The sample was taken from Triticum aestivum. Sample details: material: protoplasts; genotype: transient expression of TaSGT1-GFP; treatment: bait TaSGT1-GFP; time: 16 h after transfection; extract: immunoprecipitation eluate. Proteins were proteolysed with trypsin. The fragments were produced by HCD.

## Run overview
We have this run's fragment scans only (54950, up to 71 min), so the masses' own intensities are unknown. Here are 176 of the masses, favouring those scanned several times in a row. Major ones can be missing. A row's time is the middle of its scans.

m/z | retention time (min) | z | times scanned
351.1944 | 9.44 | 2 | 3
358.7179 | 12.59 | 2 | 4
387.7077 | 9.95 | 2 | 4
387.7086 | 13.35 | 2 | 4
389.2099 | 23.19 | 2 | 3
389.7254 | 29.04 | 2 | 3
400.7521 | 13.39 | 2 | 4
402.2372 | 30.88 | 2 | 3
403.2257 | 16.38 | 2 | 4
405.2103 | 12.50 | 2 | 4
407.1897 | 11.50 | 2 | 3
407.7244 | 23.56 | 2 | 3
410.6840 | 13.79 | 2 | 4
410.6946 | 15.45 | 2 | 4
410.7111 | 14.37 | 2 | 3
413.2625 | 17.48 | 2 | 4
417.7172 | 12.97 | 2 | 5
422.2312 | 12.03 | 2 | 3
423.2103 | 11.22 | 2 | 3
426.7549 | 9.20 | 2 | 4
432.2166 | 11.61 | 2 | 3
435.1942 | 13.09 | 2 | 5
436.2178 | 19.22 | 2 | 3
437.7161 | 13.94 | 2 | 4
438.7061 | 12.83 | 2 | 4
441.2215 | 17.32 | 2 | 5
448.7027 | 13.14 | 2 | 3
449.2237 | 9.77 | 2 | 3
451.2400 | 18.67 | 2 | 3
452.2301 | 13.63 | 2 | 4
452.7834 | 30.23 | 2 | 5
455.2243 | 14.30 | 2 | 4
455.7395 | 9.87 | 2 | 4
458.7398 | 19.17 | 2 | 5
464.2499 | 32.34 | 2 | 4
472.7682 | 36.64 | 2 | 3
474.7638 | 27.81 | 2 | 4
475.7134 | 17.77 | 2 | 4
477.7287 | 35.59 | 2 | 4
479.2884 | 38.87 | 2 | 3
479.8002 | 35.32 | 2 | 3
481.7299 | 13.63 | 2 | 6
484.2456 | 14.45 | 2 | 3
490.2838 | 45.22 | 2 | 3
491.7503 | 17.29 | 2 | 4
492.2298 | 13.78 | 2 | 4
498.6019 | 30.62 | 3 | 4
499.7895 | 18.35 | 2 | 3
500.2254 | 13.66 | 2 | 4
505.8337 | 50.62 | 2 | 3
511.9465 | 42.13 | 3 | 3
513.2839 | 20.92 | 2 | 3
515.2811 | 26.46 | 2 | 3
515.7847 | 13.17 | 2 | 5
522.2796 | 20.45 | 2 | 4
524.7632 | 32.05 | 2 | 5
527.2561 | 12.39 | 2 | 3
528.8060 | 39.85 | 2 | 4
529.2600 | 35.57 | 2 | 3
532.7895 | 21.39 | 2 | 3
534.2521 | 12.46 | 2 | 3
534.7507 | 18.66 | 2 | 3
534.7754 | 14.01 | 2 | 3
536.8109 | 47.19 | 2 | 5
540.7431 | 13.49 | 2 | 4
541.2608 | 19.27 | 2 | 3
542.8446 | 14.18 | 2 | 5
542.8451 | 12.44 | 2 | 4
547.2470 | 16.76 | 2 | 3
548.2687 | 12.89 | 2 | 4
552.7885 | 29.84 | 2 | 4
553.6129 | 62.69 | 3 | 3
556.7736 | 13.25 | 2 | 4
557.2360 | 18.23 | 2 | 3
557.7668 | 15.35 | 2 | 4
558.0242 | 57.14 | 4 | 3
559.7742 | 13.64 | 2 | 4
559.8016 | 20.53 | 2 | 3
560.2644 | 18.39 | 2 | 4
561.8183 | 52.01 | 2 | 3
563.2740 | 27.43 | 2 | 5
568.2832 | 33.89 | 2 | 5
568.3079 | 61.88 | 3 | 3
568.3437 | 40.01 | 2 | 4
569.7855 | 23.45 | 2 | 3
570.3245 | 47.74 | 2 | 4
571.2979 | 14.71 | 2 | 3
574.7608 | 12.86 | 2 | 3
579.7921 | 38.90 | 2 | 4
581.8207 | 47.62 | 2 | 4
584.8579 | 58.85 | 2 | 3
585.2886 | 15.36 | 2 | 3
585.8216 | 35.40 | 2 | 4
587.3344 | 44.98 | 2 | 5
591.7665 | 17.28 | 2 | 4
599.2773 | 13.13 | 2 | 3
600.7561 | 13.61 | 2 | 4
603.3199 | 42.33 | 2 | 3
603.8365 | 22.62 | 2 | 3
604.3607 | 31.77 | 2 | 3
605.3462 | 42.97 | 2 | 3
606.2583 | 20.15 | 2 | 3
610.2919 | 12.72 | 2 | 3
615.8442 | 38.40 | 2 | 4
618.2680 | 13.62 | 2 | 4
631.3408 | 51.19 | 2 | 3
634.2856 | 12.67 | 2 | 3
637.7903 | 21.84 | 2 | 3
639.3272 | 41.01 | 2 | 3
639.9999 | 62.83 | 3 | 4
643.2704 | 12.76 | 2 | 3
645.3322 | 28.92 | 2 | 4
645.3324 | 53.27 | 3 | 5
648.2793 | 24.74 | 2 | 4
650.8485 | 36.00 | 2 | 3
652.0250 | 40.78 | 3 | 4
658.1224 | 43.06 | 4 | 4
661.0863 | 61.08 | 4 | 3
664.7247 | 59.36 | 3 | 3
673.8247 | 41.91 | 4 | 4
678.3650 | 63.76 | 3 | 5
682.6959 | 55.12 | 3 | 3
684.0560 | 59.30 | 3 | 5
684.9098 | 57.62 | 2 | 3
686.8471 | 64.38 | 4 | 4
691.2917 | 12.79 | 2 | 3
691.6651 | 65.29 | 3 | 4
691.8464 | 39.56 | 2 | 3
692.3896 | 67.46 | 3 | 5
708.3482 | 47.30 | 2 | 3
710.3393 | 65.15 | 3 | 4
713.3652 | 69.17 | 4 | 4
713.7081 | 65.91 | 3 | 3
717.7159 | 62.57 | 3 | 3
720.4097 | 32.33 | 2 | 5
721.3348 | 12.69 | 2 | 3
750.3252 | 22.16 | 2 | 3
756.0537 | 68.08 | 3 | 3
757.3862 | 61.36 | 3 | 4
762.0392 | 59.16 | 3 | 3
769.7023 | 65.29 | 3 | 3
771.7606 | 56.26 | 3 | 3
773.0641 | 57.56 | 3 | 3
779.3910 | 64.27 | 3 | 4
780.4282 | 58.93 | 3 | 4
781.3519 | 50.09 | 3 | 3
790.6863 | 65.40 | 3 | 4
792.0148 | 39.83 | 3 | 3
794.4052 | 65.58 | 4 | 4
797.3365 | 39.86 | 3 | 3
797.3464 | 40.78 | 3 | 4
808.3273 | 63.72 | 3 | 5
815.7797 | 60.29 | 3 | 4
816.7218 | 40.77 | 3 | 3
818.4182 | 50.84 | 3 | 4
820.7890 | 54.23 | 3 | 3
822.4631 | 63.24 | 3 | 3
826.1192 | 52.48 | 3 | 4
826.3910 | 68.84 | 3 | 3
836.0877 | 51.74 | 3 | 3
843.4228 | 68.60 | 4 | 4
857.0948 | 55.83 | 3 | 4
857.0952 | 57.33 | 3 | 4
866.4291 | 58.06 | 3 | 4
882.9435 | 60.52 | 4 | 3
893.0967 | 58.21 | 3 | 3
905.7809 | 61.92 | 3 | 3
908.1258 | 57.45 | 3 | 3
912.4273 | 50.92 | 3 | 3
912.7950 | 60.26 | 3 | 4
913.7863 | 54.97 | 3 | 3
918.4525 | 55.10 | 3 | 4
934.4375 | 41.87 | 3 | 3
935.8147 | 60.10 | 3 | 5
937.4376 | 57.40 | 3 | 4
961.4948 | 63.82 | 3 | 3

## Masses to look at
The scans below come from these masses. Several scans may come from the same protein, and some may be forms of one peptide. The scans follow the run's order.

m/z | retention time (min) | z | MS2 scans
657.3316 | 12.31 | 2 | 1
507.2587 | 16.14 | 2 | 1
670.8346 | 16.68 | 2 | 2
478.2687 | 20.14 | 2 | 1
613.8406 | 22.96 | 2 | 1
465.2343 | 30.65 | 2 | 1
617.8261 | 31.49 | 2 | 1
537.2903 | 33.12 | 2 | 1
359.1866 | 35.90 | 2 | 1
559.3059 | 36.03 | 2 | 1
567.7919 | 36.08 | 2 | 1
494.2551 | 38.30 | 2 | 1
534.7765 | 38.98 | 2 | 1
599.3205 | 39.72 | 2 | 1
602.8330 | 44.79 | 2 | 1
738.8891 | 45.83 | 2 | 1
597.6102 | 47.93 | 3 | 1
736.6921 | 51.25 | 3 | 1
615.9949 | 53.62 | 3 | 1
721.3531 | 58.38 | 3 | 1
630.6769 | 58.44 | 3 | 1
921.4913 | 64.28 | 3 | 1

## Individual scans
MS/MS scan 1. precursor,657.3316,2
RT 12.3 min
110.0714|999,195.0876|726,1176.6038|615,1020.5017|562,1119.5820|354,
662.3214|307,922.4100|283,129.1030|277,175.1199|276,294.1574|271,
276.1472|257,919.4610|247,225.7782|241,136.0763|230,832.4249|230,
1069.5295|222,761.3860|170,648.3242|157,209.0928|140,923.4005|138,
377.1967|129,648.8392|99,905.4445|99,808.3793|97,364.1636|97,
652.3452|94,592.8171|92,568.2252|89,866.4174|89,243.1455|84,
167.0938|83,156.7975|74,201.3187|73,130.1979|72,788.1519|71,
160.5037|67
Identified fragments: 175.1199 -> y1 +R; 662.3214 -> y7; 761.3860 -> y8 +V; 832.4249 -> y9 +A; 919.4610 -> y10 +S; 1020.5017 -> y11 +T; 1119.5820 -> y12 +V; 1176.6038 -> y13 +G; 195.0876 -> b2 +HG; 294.1574 -> b3 +V; 652.3452 -> b7; 276.1472 -> b3-H2O; 377.1967 -> b4-H2O; 167.0938 -> a2; 648.3242 -> parent-H2O^2+; 110.0714 -> imm H
Top candidate: HGVTSAVGSANASR 99%
Protein: Exocyst complex component Sec10 (A0A3B6MPB9)

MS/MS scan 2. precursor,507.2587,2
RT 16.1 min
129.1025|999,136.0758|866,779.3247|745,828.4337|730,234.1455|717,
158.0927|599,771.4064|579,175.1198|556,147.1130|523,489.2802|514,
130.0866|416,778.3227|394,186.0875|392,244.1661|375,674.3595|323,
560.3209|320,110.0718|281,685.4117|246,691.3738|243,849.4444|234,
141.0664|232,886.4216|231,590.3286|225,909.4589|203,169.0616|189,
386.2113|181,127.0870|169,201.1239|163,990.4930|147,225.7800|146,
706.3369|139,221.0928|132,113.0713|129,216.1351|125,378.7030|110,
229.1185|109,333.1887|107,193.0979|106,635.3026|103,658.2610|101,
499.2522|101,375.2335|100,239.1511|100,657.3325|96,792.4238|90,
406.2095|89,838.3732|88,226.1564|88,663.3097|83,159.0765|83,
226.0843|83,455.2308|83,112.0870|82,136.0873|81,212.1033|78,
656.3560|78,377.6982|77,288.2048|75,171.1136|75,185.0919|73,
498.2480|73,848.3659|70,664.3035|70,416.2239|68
Identified fragments: 175.1198 -> y1 +R; 288.2048 -> y2 +L; 375.2335 -> y3 +S; 489.2802 -> y4 +N; 560.3209 -> y5 +A; 674.3595 -> y6 +N; 771.4064 -> y7 +P; 386.2113 -> y7^2+; 828.4337 -> y8 +G; 186.0875 -> b2 +NA; 656.3560 -> y6-H2O; 657.3325 -> y6-NH3; 377.6982 -> y7-NH3^2+; 406.2095 -> y8-NH3^2+; 169.0616 -> b2-NH3; 226.0843 -> b3-NH3; 158.0927 -> a2; 498.2480 -> parent-H2O^2+; 112.0870 -> imm R-NH3
Top candidate: NAGPNANSLR 99%
Protein: Peroxidase (CFC21_092000, A0A9R1LHI0)

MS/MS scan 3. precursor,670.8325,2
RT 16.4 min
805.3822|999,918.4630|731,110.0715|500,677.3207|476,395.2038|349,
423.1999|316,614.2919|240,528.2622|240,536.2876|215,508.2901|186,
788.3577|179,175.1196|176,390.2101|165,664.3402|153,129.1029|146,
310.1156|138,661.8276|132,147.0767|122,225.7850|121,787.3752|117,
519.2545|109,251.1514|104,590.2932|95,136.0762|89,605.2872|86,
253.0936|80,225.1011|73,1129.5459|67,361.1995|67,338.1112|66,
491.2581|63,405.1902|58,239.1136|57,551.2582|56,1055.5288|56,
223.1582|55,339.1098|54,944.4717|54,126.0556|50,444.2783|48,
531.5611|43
Identified fragments: 175.1196 -> y1 +R; 390.2101 -> y3 +SQ; 519.2545 -> y4 +E; 590.2932 -> y5 +A; 677.3207 -> y6 +S; 805.3822 -> y7 +Q; 918.4630 -> y8 +L; 1055.5288 -> y9 +H; 528.2622 -> y9^2+; 614.2919 -> y11^2+ +GD; 423.1999 -> b4; 536.2876 -> b5 +L; 664.3402 -> b6 +Q; 787.3752 -> y7-H2O; 788.3577 -> y7-NH3; 605.2872 -> y11-H2O^2+; 405.1902 -> b4-H2O; 395.2038 -> a4; 508.2901 -> a5; 661.8276 -> parent-H2O^2+; 223.1582 -> internal-HL-CO; 225.1011 -> internal-DH-CO; 251.1514 -> internal-HL; 253.0936 -> internal-DH; 310.1156 -> internal-GDH; 110.0715 -> imm H
Top candidate: IGDHLQSAESQR 70%; IGDHLQSADTQR 30%
The fragments do not clearly separate these candidates.
Protein: Exocyst complex component Sec10 (A0A3B6MPB9), if the peptide is right

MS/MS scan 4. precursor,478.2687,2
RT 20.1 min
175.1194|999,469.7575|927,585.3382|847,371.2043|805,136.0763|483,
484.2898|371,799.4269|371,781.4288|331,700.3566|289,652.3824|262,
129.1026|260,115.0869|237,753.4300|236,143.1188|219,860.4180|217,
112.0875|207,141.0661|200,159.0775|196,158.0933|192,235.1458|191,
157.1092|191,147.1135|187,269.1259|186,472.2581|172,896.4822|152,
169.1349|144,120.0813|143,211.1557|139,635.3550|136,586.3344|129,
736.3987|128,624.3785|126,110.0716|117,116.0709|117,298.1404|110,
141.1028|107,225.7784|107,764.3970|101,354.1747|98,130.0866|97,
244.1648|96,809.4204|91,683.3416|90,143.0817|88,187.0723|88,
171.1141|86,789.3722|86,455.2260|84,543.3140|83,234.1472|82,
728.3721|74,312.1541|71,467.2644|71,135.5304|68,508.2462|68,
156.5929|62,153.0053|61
Identified fragments: 175.1194 -> y1 +R; 472.2581 -> y4 +PAE; 585.3382 -> y5 +L; 700.3566 -> y6 +D; 799.4269 -> y7 +V; 371.2043 -> b3 +RVD; 484.2898 -> b4 +L; 652.3824 -> b6 +PA; 781.4288 -> b7 +E; 157.1092 -> y1-H2O; 158.0933 -> y1-NH3; 455.2260 -> y4-NH3; 683.3416 -> y6-NH3; 354.1747 -> b3-NH3; 467.2644 -> b4-NH3; 635.3550 -> b6-NH3; 764.3970 -> b7-NH3; 753.4300 -> a7; 469.7575 -> parent-NH3^2+; 298.1404 -> internal-PAE; 112.0875 -> imm R-NH3
Top candidate: RVDLPAER 99%
Protein: DNA damage-binding protein 1 (LOC123132158, A0A3B6NMR0)

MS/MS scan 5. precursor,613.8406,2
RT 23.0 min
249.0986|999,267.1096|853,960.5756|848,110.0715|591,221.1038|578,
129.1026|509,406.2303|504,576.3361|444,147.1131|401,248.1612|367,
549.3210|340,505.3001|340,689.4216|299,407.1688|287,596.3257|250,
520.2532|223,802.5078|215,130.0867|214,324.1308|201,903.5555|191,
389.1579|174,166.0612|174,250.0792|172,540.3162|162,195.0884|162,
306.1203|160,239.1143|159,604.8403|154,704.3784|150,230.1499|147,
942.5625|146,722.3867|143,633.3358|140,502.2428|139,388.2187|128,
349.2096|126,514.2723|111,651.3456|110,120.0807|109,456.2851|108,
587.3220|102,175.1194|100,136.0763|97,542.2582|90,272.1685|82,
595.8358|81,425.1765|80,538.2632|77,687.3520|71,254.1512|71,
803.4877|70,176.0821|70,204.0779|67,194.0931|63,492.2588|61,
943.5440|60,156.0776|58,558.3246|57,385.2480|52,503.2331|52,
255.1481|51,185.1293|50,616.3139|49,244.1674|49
Identified fragments: 147.1131 -> y1 +K; 248.1612 -> y2 +T; 349.2096 -> y3 +T; 406.2303 -> y4 +G; 505.3001 -> y5 +V; 576.3361 -> y6 +A; 689.4216 -> y7 +L; 802.5078 -> y8 +L; 903.5555 -> y9 +T; 960.5756 -> y10 +G; 549.3210 -> y11^2+ +H; 267.1096 -> b2 +EH; 324.1308 -> b3 +G; 425.1765 -> b4 +T; 538.2632 -> b5 +L; 651.3456 -> b6 +L; 722.3867 -> b7 +A; 129.1026 -> y1-H2O; 130.0867 -> y1-NH3; 230.1499 -> y2-H2O; 388.2187 -> y4-H2O; 558.3246 -> y6-H2O; 942.5625 -> y10-H2O; 943.5440 -> y10-NH3; 540.3162 -> y11-H2O^2+; 249.0986 -> b2-H2O; 306.1203 -> b3-H2O; 407.1688 -> b4-H2O; 520.2532 -> b5-H2O; 633.3358 -> b6-H2O; 704.3784 -> b7-H2O; 239.1143 -> a2; 604.8403 -> parent-H2O^2+; 185.1293 -> internal-LA; 195.0884 -> internal-HG; 385.2480 -> internal-GTLL; 110.0715 -> imm H
Top candidate: EHGTLLAVGTTK 99%
Protein: DNA damage-binding protein 1 (LOC123132158, A0A3B6NMR0)

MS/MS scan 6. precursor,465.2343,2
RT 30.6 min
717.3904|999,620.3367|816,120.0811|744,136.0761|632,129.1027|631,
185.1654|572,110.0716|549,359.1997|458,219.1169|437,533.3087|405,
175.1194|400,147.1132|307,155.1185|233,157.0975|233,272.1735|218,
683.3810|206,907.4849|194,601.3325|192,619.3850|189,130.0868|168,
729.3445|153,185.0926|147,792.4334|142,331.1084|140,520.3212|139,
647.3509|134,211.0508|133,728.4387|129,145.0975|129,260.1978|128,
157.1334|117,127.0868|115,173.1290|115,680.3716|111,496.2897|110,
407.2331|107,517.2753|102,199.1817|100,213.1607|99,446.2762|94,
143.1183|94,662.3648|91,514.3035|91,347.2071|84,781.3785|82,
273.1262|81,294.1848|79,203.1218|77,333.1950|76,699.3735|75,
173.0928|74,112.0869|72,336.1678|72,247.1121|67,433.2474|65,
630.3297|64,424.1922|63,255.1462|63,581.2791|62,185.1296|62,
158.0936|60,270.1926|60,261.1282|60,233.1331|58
Identified fragments: nothing assigned
Top candidate: none found

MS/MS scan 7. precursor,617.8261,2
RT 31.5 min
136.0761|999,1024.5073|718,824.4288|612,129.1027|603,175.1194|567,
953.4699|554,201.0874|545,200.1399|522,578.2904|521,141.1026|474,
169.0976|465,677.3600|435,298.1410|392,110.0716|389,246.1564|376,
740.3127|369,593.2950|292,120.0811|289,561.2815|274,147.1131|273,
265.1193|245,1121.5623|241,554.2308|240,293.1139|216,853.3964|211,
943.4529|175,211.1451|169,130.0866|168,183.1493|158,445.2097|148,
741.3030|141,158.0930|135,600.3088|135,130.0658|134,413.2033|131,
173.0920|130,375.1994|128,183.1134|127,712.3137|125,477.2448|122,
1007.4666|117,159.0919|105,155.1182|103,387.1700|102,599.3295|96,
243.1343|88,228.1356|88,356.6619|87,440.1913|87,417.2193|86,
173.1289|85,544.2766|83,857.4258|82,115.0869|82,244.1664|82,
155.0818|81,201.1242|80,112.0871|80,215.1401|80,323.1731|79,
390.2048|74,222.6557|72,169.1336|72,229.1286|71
Identified fragments: 175.1194 -> y1 +R; 477.2448 -> y4 +STN; 578.2904 -> y5 +T; 677.3600 -> y6 +V; 824.4288 -> y7 +F; 953.4699 -> y8 +E; 1024.5073 -> y9 +A; 1121.5623 -> y10 +P; 561.2815 -> y10^2+; 211.1451 -> b2 +IP; 158.0930 -> y1-NH3; 183.1493 -> a2; 298.1410 -> internal-PAE; 445.2097 -> internal-PAEF; 544.2766 -> internal-PAEFV; 112.0871 -> imm R-NH3; 120.0811 -> imm F
Top candidate: IPAEFVTSTNR 99%
Protein: Histone deacetylation protein Rxt3 (CFC21_040407, A0A9R1JSX7)

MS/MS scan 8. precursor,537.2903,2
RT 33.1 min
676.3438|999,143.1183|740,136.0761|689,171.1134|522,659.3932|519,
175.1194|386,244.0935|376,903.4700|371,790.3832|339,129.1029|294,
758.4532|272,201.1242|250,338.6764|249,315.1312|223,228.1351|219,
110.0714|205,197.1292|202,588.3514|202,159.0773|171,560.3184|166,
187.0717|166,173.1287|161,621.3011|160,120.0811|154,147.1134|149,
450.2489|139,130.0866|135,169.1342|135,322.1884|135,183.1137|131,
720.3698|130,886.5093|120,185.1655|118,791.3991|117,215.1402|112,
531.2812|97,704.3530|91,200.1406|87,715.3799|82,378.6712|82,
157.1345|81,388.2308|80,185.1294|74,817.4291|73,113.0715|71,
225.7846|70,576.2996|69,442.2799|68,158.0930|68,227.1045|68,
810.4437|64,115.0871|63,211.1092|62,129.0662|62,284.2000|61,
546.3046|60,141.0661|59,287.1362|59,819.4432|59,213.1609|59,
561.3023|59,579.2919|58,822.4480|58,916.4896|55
Identified fragments: 175.1194 -> y1 +R; 322.1884 -> y2 +F; 450.2489 -> y3 +Q; 579.2919 -> y4 +E; 676.3438 -> y5 +P; 338.6764 -> y5^2+; 790.3832 -> y6 +N; 903.4700 -> y7 +L; 171.1134 -> b2 +AV; 284.2000 -> b3 +L; 158.0930 -> y1-NH3; 143.1183 -> a2; 120.0811 -> imm F
Top candidate: AVLNPEQFR 99%
Protein: Peptide-methionine (R)-S-oxide reductase (CFC21_084713, A0A9R1L7M4)

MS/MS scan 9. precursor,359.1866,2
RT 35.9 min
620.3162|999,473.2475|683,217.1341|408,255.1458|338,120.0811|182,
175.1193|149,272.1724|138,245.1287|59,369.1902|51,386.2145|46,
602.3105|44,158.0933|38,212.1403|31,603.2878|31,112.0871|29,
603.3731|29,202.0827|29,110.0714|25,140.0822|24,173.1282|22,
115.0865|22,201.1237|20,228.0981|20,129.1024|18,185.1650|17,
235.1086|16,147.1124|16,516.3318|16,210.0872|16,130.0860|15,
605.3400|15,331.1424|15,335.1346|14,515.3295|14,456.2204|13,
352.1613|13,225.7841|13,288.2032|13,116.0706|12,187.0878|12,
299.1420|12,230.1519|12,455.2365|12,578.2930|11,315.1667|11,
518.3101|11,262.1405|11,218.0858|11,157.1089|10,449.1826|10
Identified fragments: 175.1193 -> y1 +R; 272.1724 -> y2 +P; 386.2145 -> y4 +GG; 473.2475 -> y5 +S; 620.3162 -> y6 +F; 245.1287 -> b2 +PF; 157.1089 -> y1-H2O; 158.0933 -> y1-NH3; 255.1458 -> y2-NH3; 369.1902 -> y4-NH3; 455.2365 -> y5-H2O; 456.2204 -> y5-NH3; 602.3105 -> y6-H2O; 603.2878 -> y6-NH3; 217.1341 -> a2; 202.0827 -> internal-SGG; 235.1086 -> internal-FS; 112.0871 -> imm R-NH3; 120.0811 -> imm F
Top candidate: PFSGGPR 99%

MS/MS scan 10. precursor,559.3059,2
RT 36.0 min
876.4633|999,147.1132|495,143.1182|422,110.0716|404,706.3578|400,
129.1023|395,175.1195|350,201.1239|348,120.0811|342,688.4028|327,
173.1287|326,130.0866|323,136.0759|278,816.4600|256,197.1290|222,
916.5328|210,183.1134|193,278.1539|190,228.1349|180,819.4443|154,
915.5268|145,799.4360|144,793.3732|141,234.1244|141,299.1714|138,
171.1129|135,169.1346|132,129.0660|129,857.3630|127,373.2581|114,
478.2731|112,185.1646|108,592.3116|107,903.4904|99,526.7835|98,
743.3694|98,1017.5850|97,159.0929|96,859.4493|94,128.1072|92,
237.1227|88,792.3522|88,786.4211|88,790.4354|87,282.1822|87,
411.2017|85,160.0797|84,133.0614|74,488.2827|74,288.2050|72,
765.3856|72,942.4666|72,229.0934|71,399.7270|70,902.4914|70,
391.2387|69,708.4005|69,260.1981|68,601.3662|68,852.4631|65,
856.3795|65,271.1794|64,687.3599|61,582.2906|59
Identified fragments: nothing assigned
Top candidate: no reliable match

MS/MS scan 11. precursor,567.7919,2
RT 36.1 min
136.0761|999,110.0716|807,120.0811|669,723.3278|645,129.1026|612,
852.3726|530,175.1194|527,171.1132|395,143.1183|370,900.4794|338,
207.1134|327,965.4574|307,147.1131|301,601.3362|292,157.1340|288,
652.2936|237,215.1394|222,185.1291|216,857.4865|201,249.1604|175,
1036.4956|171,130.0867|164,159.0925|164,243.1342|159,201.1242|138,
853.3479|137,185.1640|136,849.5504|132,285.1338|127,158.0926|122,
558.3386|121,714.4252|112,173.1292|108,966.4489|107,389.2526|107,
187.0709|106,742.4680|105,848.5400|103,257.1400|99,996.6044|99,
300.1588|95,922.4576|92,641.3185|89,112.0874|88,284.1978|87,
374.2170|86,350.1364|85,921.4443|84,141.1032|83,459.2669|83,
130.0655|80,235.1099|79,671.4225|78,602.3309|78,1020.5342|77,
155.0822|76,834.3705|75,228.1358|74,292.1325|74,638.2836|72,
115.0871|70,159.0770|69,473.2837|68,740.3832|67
Identified fragments: 175.1194 -> y1 +R; 389.2526 -> y3 +TL; 601.3362 -> y5 +PD; 714.4252 -> y6 +L; 900.4794 -> y8 +GE; 235.1099 -> b2 +AY; 292.1325 -> b3 +G; 158.0926 -> y1-NH3; 207.1134 -> a2; 300.1588 -> internal-GEL; 350.1364 -> internal-YGE; 112.0874 -> imm R-NH3; 136.0761 -> imm Y
Top candidate: AYGELPDTLR 99%
Protein: Eukaryotic translation initiation factor 4C (LOC123166543, W5I4R7)

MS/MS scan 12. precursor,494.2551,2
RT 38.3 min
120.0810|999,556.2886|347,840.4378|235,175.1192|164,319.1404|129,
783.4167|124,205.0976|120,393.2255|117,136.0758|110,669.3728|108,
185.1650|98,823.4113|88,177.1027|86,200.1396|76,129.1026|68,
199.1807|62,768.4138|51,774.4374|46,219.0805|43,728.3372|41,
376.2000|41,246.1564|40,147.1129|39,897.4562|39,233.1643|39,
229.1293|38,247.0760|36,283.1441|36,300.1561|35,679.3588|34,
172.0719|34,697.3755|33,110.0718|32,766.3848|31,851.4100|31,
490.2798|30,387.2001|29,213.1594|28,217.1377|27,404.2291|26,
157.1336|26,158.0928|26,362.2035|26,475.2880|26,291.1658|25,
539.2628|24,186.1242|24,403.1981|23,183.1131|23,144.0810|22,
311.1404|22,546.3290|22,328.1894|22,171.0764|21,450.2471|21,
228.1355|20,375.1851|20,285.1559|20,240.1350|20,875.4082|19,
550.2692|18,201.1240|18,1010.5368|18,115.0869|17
Identified fragments: 175.1192 -> y1 +R; 246.1564 -> y2 +A; 393.2255 -> y3 +F; 556.2886 -> y4 +Y; 669.3728 -> y5 +I; 783.4167 -> y6 +N; 840.4378 -> y7 +G; 205.0976 -> b2 +FG; 319.1404 -> b3 +N; 158.0928 -> y1-NH3; 229.1293 -> y2-NH3; 376.2000 -> y3-NH3; 539.2628 -> y4-NH3; 766.3848 -> y6-NH3; 823.4113 -> y7-NH3; 177.1027 -> a2; 172.0719 -> internal-GN; 200.1396 -> internal-NI-CO; 228.1355 -> internal-NI; 283.1441 -> internal-YF-CO; 285.1559 -> internal-GNI; 311.1404 -> internal-YF; 120.0810 -> imm F; 136.0758 -> imm Y
Top candidate: FGNIYFAR 99%
Protein: DNA damage-binding protein 1 (LOC123132158, A0A3B6NMR0)

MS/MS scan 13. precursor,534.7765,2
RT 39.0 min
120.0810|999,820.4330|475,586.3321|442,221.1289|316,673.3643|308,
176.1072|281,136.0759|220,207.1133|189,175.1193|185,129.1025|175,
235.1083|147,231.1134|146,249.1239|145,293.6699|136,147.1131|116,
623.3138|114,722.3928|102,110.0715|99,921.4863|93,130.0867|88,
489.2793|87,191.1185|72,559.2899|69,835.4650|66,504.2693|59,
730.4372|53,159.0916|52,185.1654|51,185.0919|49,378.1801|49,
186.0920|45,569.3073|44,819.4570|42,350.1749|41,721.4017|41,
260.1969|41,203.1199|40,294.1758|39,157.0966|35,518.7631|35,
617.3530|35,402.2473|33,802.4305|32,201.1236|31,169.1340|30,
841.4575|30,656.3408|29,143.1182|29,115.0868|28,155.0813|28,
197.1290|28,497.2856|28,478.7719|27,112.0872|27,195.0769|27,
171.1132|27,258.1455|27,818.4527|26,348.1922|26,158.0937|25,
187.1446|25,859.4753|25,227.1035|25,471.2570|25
Identified fragments: 175.1193 -> y1 +R; 402.2473 -> y4 +GGL; 489.2793 -> y5 +S; 586.3321 -> y6 +P; 293.6699 -> y6^2+; 673.3643 -> y7 +S; 820.4330 -> y8 +F; 921.4863 -> y9 +T; 249.1239 -> b2 +FT; 158.0937 -> y1-NH3; 569.3073 -> y6-NH3; 656.3408 -> y7-NH3; 231.1134 -> b2-H2O; 378.1801 -> b3-H2O; 221.1289 -> a2; 143.1182 -> internal-GL-CO; 157.0966 -> internal-SP-CO; 171.1132 -> internal-GL; 185.0919 -> internal-SP; 207.1133 -> internal-FS-CO; 235.1083 -> internal-FS; 112.0872 -> imm R-NH3; 120.0810 -> imm F
Top candidate: FTFSPSGGLR 99%
Protein: Exocyst complex component Sec10 (A0A3B6MPB9)

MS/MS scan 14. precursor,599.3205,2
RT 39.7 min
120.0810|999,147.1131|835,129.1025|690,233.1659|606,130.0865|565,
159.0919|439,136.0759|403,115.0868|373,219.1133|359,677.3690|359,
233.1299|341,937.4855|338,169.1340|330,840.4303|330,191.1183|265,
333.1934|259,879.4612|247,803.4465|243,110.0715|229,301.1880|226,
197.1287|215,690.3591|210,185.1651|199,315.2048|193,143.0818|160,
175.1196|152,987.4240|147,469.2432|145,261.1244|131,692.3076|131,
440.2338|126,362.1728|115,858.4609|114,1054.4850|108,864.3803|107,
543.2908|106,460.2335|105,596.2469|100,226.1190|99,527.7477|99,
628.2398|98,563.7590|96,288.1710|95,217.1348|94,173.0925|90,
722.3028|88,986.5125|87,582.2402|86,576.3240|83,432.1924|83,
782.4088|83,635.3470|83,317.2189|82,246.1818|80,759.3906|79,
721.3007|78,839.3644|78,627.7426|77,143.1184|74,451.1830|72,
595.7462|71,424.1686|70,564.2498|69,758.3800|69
Identified fragments: 147.1131 -> y1 +K; 246.1818 -> y2 +V; 317.2189 -> y3 +A; 576.3240 -> y5 +MQ; 677.3690 -> y6 +T; 840.4303 -> y7 +Y; 937.4855 -> y8 +P; 469.2432 -> y8^2+; 129.1025 -> y1-H2O; 130.0865 -> y1-NH3; 233.1659 -> a2; 362.1728 -> internal-PYT; 432.1924 -> internal-TMQA; 692.3076 -> internal-PYTMQA; 120.0810 -> imm F; 136.0759 -> imm Y
Top candidate: FIPYTMQAVK 99%

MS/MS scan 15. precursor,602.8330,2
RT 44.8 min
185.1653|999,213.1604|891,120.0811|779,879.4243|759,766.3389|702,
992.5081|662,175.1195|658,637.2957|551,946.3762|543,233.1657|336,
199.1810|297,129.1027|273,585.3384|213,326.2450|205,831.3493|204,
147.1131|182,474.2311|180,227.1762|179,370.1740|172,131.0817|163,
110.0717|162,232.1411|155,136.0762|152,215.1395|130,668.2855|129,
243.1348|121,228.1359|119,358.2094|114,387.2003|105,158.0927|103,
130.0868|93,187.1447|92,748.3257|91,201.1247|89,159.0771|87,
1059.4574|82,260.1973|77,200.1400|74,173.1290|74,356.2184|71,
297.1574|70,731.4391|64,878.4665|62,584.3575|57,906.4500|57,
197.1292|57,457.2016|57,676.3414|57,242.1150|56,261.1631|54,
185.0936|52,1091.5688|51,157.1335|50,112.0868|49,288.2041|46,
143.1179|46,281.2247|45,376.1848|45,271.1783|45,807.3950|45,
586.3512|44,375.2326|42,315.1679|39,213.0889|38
Identified fragments: 175.1195 -> y1 +R; 387.2003 -> y3 +PD; 474.2311 -> y4 +S; 637.2957 -> y5 +Y; 766.3389 -> y6 +E; 879.4243 -> y7 +L; 992.5081 -> y8 +I; 1091.5688 -> y9 +V; 213.1604 -> b2 +LV; 326.2450 -> b3 +I; 731.4391 -> b6 +LEY; 158.0927 -> y1-NH3; 370.1740 -> y3-NH3; 457.2016 -> y4-NH3; 748.3257 -> y6-H2O; 185.1653 -> a2; 185.0936 -> internal-SP; 199.1810 -> internal-IL-CO; 213.0889 -> internal-PD; 215.1395 -> internal-LE-CO; 227.1762 -> internal-IL; 243.1348 -> internal-LE; 356.2184 -> internal-ILE; 112.0868 -> imm R-NH3; 136.0762 -> imm Y
Top candidate: LVILEYSPDR 99%
Protein: DNA damage-binding protein 1 (LOC123132158, A0A3B6NMR0)

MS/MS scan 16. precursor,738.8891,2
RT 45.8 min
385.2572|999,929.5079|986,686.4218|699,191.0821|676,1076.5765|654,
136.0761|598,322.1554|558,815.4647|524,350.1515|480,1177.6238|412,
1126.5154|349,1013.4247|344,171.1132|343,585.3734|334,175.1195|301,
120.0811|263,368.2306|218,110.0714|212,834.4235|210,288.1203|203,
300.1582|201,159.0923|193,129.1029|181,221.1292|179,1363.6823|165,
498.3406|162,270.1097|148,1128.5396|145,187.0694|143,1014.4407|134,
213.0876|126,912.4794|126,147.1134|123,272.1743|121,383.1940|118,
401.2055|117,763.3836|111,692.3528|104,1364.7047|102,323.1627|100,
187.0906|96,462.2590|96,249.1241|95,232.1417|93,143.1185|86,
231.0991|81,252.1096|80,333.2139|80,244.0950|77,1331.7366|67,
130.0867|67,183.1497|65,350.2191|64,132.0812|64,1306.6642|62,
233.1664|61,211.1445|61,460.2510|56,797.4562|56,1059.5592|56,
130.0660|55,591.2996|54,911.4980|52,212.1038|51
Identified fragments: 175.1195 -> y1 +R; 385.2572 -> y3 +PL; 498.3406 -> y4 +I; 585.3734 -> y5 +S; 686.4218 -> y6 +T; 815.4647 -> y7 +E; 929.5079 -> y8 +N; 1076.5765 -> y9 +F; 1177.6238 -> y10 +T; 1306.6642 -> y11 +E; 1363.6823 -> y12 +G; 171.1132 -> b2 +LG; 300.1582 -> b3 +E; 401.2055 -> b4 +T; 368.2306 -> y3-NH3; 797.4562 -> y7-H2O; 911.4980 -> y8-H2O; 912.4794 -> y8-NH3; 1059.5592 -> y9-NH3; 383.1940 -> b4-H2O; 143.1185 -> a2; 183.1497 -> internal-IP-CO; 211.1445 -> internal-IP; 213.0876 -> internal-ET-H2O; 221.1292 -> internal-TF-CO; 231.0991 -> internal-ET; 244.0950 -> internal-NE; 249.1241 -> internal-TF; 270.1097 -> internal-GET-H2O; 288.1203 -> internal-GET; 120.0811 -> imm F
Top candidate: LGETFNETSIPLR 99%
Protein: DNA damage-binding protein 1 (LOC123132158, A0A3B6NMR0)

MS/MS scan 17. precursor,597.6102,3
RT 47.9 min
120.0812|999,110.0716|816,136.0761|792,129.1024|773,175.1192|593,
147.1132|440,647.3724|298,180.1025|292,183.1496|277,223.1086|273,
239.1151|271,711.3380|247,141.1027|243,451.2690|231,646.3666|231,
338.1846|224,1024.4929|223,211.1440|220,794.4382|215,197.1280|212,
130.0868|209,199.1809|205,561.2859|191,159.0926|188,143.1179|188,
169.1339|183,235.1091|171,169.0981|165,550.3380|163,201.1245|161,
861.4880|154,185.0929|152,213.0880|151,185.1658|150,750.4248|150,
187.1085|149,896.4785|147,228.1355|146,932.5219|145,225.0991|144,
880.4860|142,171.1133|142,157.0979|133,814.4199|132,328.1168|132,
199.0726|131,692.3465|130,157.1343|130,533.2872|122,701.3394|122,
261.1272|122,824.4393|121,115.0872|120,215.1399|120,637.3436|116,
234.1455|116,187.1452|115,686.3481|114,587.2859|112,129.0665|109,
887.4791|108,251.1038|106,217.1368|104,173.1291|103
Identified fragments: 175.1192 -> y1 +R; 701.3394 -> y5; 814.4199 -> y6 +L; 637.3436 -> y5-CH4SO; 750.4248 -> y6-CH4SO; 887.4791 -> y7-CH4SO; 110.0716 -> imm H; 120.0812 -> imm F
Top candidate: EDVDFFSHLEM(ox)HLR 60%
Protein: DNA damage-binding protein 1 (LOC123132158, A0A3B6NMR0), if the peptide is right

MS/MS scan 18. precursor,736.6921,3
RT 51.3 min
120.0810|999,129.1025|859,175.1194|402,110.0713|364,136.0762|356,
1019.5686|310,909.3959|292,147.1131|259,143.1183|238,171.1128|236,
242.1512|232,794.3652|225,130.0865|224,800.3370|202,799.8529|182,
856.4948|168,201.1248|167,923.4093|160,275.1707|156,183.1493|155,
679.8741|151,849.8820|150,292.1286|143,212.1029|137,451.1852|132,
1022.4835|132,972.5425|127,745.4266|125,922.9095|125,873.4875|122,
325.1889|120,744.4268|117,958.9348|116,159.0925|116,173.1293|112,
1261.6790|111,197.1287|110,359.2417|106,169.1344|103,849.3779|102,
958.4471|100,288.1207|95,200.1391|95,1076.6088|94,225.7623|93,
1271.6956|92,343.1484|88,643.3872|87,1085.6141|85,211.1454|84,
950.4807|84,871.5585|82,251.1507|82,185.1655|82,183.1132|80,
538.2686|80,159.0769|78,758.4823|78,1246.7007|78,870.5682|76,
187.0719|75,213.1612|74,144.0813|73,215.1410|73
Identified fragments: 147.1131 -> y1 +K; 275.1707 -> y3 +GA; 794.3652 -> y8; 909.3959 -> y9 +D; 1022.4835 -> y10 +I; 171.1128 -> b2 +GL; 242.1512 -> b3 +A; 129.1025 -> y1-H2O; 130.0865 -> y1-NH3; 200.1391 -> y2-H2O; 201.1248 -> y2-NH3; 143.1183 -> a2; 120.0810 -> imm F
Top candidate: GLAAGLNGVGSAAM(ox)IDGAEFDGAK 90%
Protein: NADPH-protochlorophyllide oxidoreductase (LOC123047424, A0A3B5XYX3)

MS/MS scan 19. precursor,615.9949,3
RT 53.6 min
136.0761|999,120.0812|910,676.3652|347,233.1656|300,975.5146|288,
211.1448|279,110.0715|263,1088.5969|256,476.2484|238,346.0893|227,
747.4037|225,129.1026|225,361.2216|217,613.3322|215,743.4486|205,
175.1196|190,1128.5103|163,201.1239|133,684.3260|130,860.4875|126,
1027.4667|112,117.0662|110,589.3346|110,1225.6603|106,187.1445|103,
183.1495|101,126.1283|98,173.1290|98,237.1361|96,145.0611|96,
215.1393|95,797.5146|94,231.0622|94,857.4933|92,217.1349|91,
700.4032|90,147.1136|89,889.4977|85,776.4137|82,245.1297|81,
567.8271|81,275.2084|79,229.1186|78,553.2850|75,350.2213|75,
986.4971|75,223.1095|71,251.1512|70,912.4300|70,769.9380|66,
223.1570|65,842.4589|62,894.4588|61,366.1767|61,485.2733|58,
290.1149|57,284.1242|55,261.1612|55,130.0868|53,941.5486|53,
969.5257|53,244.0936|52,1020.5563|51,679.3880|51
Identified fragments: 175.1196 -> y1 +R; 361.2216 -> y3 +SV; 476.2484 -> y4 +D; 589.3346 -> y5 +L; 676.3652 -> y6 +S; 747.4037 -> y7 +A; 860.4875 -> y8 +L; 975.5146 -> y9 +D; 1088.5969 -> y10 +L; 1225.6603 -> y11 +H; 613.3322 -> y11^2+; 769.9380 -> y14^2+ +TIV; 145.0611 -> b2 +GS; 986.4971 -> b9; 290.1149 -> b3-H2O; 117.0662 -> a2; 173.1290 -> internal-SL-CO; 187.1445 -> internal-TI-CO; 201.1239 -> internal-SL; 215.1393 -> internal-TI; 223.1570 -> internal-HL-CO; 229.1186 -> internal-LD; 237.1361 -> internal-VH; 251.1512 -> internal-HL; 350.2213 -> internal-IVH; 366.1767 -> internal-HLD; 110.0715 -> imm H; 136.0761 -> imm Y
Top candidate: GSYTIVHLDLASLDSVR 99%
Protein: NADPH-protochlorophyllide oxidoreductase (LOC123047424, A0A3B5XYX3)

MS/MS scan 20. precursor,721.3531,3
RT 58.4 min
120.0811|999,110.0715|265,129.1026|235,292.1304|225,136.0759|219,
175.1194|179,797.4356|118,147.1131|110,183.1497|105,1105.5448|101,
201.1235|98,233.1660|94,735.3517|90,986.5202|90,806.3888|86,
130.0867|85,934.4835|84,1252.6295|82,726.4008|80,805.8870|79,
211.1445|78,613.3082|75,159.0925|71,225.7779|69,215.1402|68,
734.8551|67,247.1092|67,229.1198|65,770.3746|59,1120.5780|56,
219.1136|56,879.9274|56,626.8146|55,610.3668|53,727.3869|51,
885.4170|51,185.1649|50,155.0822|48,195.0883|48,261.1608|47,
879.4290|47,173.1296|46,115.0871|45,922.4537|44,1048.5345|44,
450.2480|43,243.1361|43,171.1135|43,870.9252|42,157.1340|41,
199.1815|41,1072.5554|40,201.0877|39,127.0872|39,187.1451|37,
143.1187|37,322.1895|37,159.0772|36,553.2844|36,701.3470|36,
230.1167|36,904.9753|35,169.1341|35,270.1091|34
Identified fragments: 175.1194 -> y1 +R; 322.1895 -> y2 +F; 450.2480 -> y3 +Q; 613.3082 -> y4 +Y; 726.4008 -> y5 +L; 797.4356 -> y6 +A; 934.4835 -> y7 +H; 1048.5345 -> y8 +N; 1105.5448 -> y9 +G; 553.2844 -> y9^2+; 1252.6295 -> y10 +F; 626.8146 -> y10^2+; 734.8551 -> y12^2+ +SE; 770.3746 -> y13^2+ +A; 805.8870 -> y14^2+ +A; 879.4290 -> y15^2+ +F; 292.1304 -> b3 +SGF; 870.9252 -> y15-NH3^2+; 159.0772 -> internal-AS; 219.1136 -> internal-FA; 230.1167 -> internal-AAS; 233.1660 -> internal-FL-CO; 261.1608 -> internal-FL; 110.0715 -> imm H; 120.0811 -> imm F; 136.0759 -> imm Y; 735.3517 -> y12^2+ M+1; 806.3888 -> y14^2+ M+1; 879.9274 -> y15^2+ M+1
Top candidate: SGFLFAASEFGNHALYQFR 99%
Protein: DNA damage-binding protein 1 (LOC123132158, A0A3B6NMR0)

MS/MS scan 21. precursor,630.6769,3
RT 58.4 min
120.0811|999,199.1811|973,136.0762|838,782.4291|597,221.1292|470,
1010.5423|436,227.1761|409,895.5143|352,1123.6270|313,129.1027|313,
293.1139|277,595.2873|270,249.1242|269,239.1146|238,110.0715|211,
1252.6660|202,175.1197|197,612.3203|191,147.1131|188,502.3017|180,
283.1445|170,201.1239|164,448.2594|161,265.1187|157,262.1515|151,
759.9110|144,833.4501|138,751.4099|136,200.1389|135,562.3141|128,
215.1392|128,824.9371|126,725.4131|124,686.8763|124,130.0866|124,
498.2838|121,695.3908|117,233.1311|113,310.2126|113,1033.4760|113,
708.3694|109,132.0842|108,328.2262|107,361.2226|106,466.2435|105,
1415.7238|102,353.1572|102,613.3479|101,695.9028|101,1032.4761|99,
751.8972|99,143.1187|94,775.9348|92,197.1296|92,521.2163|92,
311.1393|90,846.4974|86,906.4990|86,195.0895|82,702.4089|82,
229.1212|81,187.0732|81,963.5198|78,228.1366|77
Identified fragments: 175.1197 -> y1 +R; 262.1515 -> y2 +S; 361.2226 -> y3 +V; 498.2838 -> y4 +H; 612.3203 -> y5 +N; 725.4131 -> y6 +L; 782.4291 -> y7 +G; 895.5143 -> y8 +L; 448.2594 -> y8^2+; 1010.5423 -> y9 +D; 1123.6270 -> y10 +L; 562.3141 -> y10^2+; 1252.6660 -> y11 +E; 1415.7238 -> y12 +Y; 708.3694 -> y12^2+; 227.1761 -> b2 +LL; 328.2262 -> b3 +T; 310.2126 -> b3-H2O; 199.1811 -> a2; 197.1296 -> internal-LT-H2O; 200.1389 -> internal-LN-CO; 201.1239 -> internal-LD-CO; 215.1392 -> internal-LT; 221.1292 -> internal-TF-CO; 228.1366 -> internal-LN; 229.1212 -> internal-LD; 249.1242 -> internal-TF; 265.1187 -> internal-YE-CO; 283.1445 -> internal-FY-CO; 293.1139 -> internal-YE; 311.1393 -> internal-FY; 110.0715 -> imm H; 120.0811 -> imm F; 136.0762 -> imm Y
Top candidate: LLTFYELDLGLNHVSR 99%
Protein: DNA damage-binding protein 1 (LOC123132158, A0A3B6NMR0)

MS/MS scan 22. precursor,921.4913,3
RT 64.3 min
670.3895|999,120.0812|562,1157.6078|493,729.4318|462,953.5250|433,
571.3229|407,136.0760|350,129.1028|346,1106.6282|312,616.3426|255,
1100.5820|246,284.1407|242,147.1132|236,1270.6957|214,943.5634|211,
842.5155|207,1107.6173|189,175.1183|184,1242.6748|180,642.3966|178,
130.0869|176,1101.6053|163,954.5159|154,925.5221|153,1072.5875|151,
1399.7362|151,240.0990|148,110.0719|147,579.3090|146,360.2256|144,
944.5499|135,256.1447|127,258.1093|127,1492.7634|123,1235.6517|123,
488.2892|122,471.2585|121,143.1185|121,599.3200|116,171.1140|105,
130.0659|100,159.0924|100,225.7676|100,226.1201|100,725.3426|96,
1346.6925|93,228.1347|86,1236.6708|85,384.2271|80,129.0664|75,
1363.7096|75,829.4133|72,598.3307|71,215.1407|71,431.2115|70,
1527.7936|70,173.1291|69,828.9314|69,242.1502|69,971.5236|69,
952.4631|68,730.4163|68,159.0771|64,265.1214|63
Identified fragments: nothing assigned
Top candidate: unknown

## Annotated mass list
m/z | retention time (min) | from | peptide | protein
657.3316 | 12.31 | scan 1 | HGVTSAVGSANASR | Exocyst complex component Sec10 (A0A3B6MPB9)
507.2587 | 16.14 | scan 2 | NAGPNANSLR | Peroxidase (A0A9R1LHI0)
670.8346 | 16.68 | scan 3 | IGDHLQSAESQR (uncertain) | Exocyst complex component Sec10 (A0A3B6MPB9), if the peptide is right
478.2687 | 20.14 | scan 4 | RVDLPAER | DNA damage-binding protein 1 (A0A3B6NMR0)
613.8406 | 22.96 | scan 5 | EHGTLLAVGTTK | DNA damage-binding protein 1 (A0A3B6NMR0)
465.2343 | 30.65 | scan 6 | no label | -
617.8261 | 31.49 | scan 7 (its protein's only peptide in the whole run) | IPAEFVTSTNR | Histone deacetylation protein Rxt3 (A0A9R1JSX7) (rests on one peptide)
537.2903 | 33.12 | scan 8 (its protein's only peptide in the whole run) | AVLNPEQFR | Peptide-methionine (R)-S-oxide reductase (A0A9R1L7M4) (rests on one peptide)
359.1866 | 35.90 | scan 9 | PFSGGPR | -
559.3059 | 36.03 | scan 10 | no label | -
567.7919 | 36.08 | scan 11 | AYGELPDTLR | Eukaryotic translation initiation factor 4C (W5I4R7)
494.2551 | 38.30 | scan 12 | FGNIYFAR | DNA damage-binding protein 1 (A0A3B6NMR0)
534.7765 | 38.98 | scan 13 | FTFSPSGGLR | Exocyst complex component Sec10 (A0A3B6MPB9)
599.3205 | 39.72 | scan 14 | FIPYTMQAVK | -
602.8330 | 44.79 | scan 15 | LVILEYSPDR | DNA damage-binding protein 1 (A0A3B6NMR0)
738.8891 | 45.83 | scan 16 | LGETFNETSIPLR | DNA damage-binding protein 1 (A0A3B6NMR0)
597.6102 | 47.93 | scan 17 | EDVDFFSHLEM(ox)HLR (uncertain) | DNA damage-binding protein 1 (A0A3B6NMR0), if the peptide is right
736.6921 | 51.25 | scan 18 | GLAAGLNGVGSAAM(ox)IDGAEFDGAK | NADPH-protochlorophyllide oxidoreductase (A0A3B5XYX3)
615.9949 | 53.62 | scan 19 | GSYTIVHLDLASLDSVR | NADPH-protochlorophyllide oxidoreductase (A0A3B5XYX3)
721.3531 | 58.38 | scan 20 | SGFLFAASEFGNHALYQFR | DNA damage-binding protein 1 (A0A3B6NMR0)
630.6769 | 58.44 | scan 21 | LLTFYELDLGLNHVSR | DNA damage-binding protein 1 (A0A3B6NMR0)
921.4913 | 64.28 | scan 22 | no label | -

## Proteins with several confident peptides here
- Scans 1 and 13: 2 peptides of Exocyst complex component Sec10 (A0A3B6MPB9). These scans cover residues 209-222 and 717-726 of its 806 residues. Scan 3 may belong here too.
- Scans 4, 5, 12, 15, 16, 20 and 21: 7 peptides of DNA damage-binding protein 1 (LOC123132158, A0A3B6NMR0). These scans cover residues 97-106, 217-232, 283-290, 351-369, 776-788, 910-921 and 1061-1068 of its 1227 residues. Scan 17 may belong here too.
- Scans 18 and 19: 2 peptides of NADPH-protochlorophyllide oxidoreductase (LOC123047424, A0A3B5XYX3). These scans cover residues 154-170 and 267-290 of its 417 residues.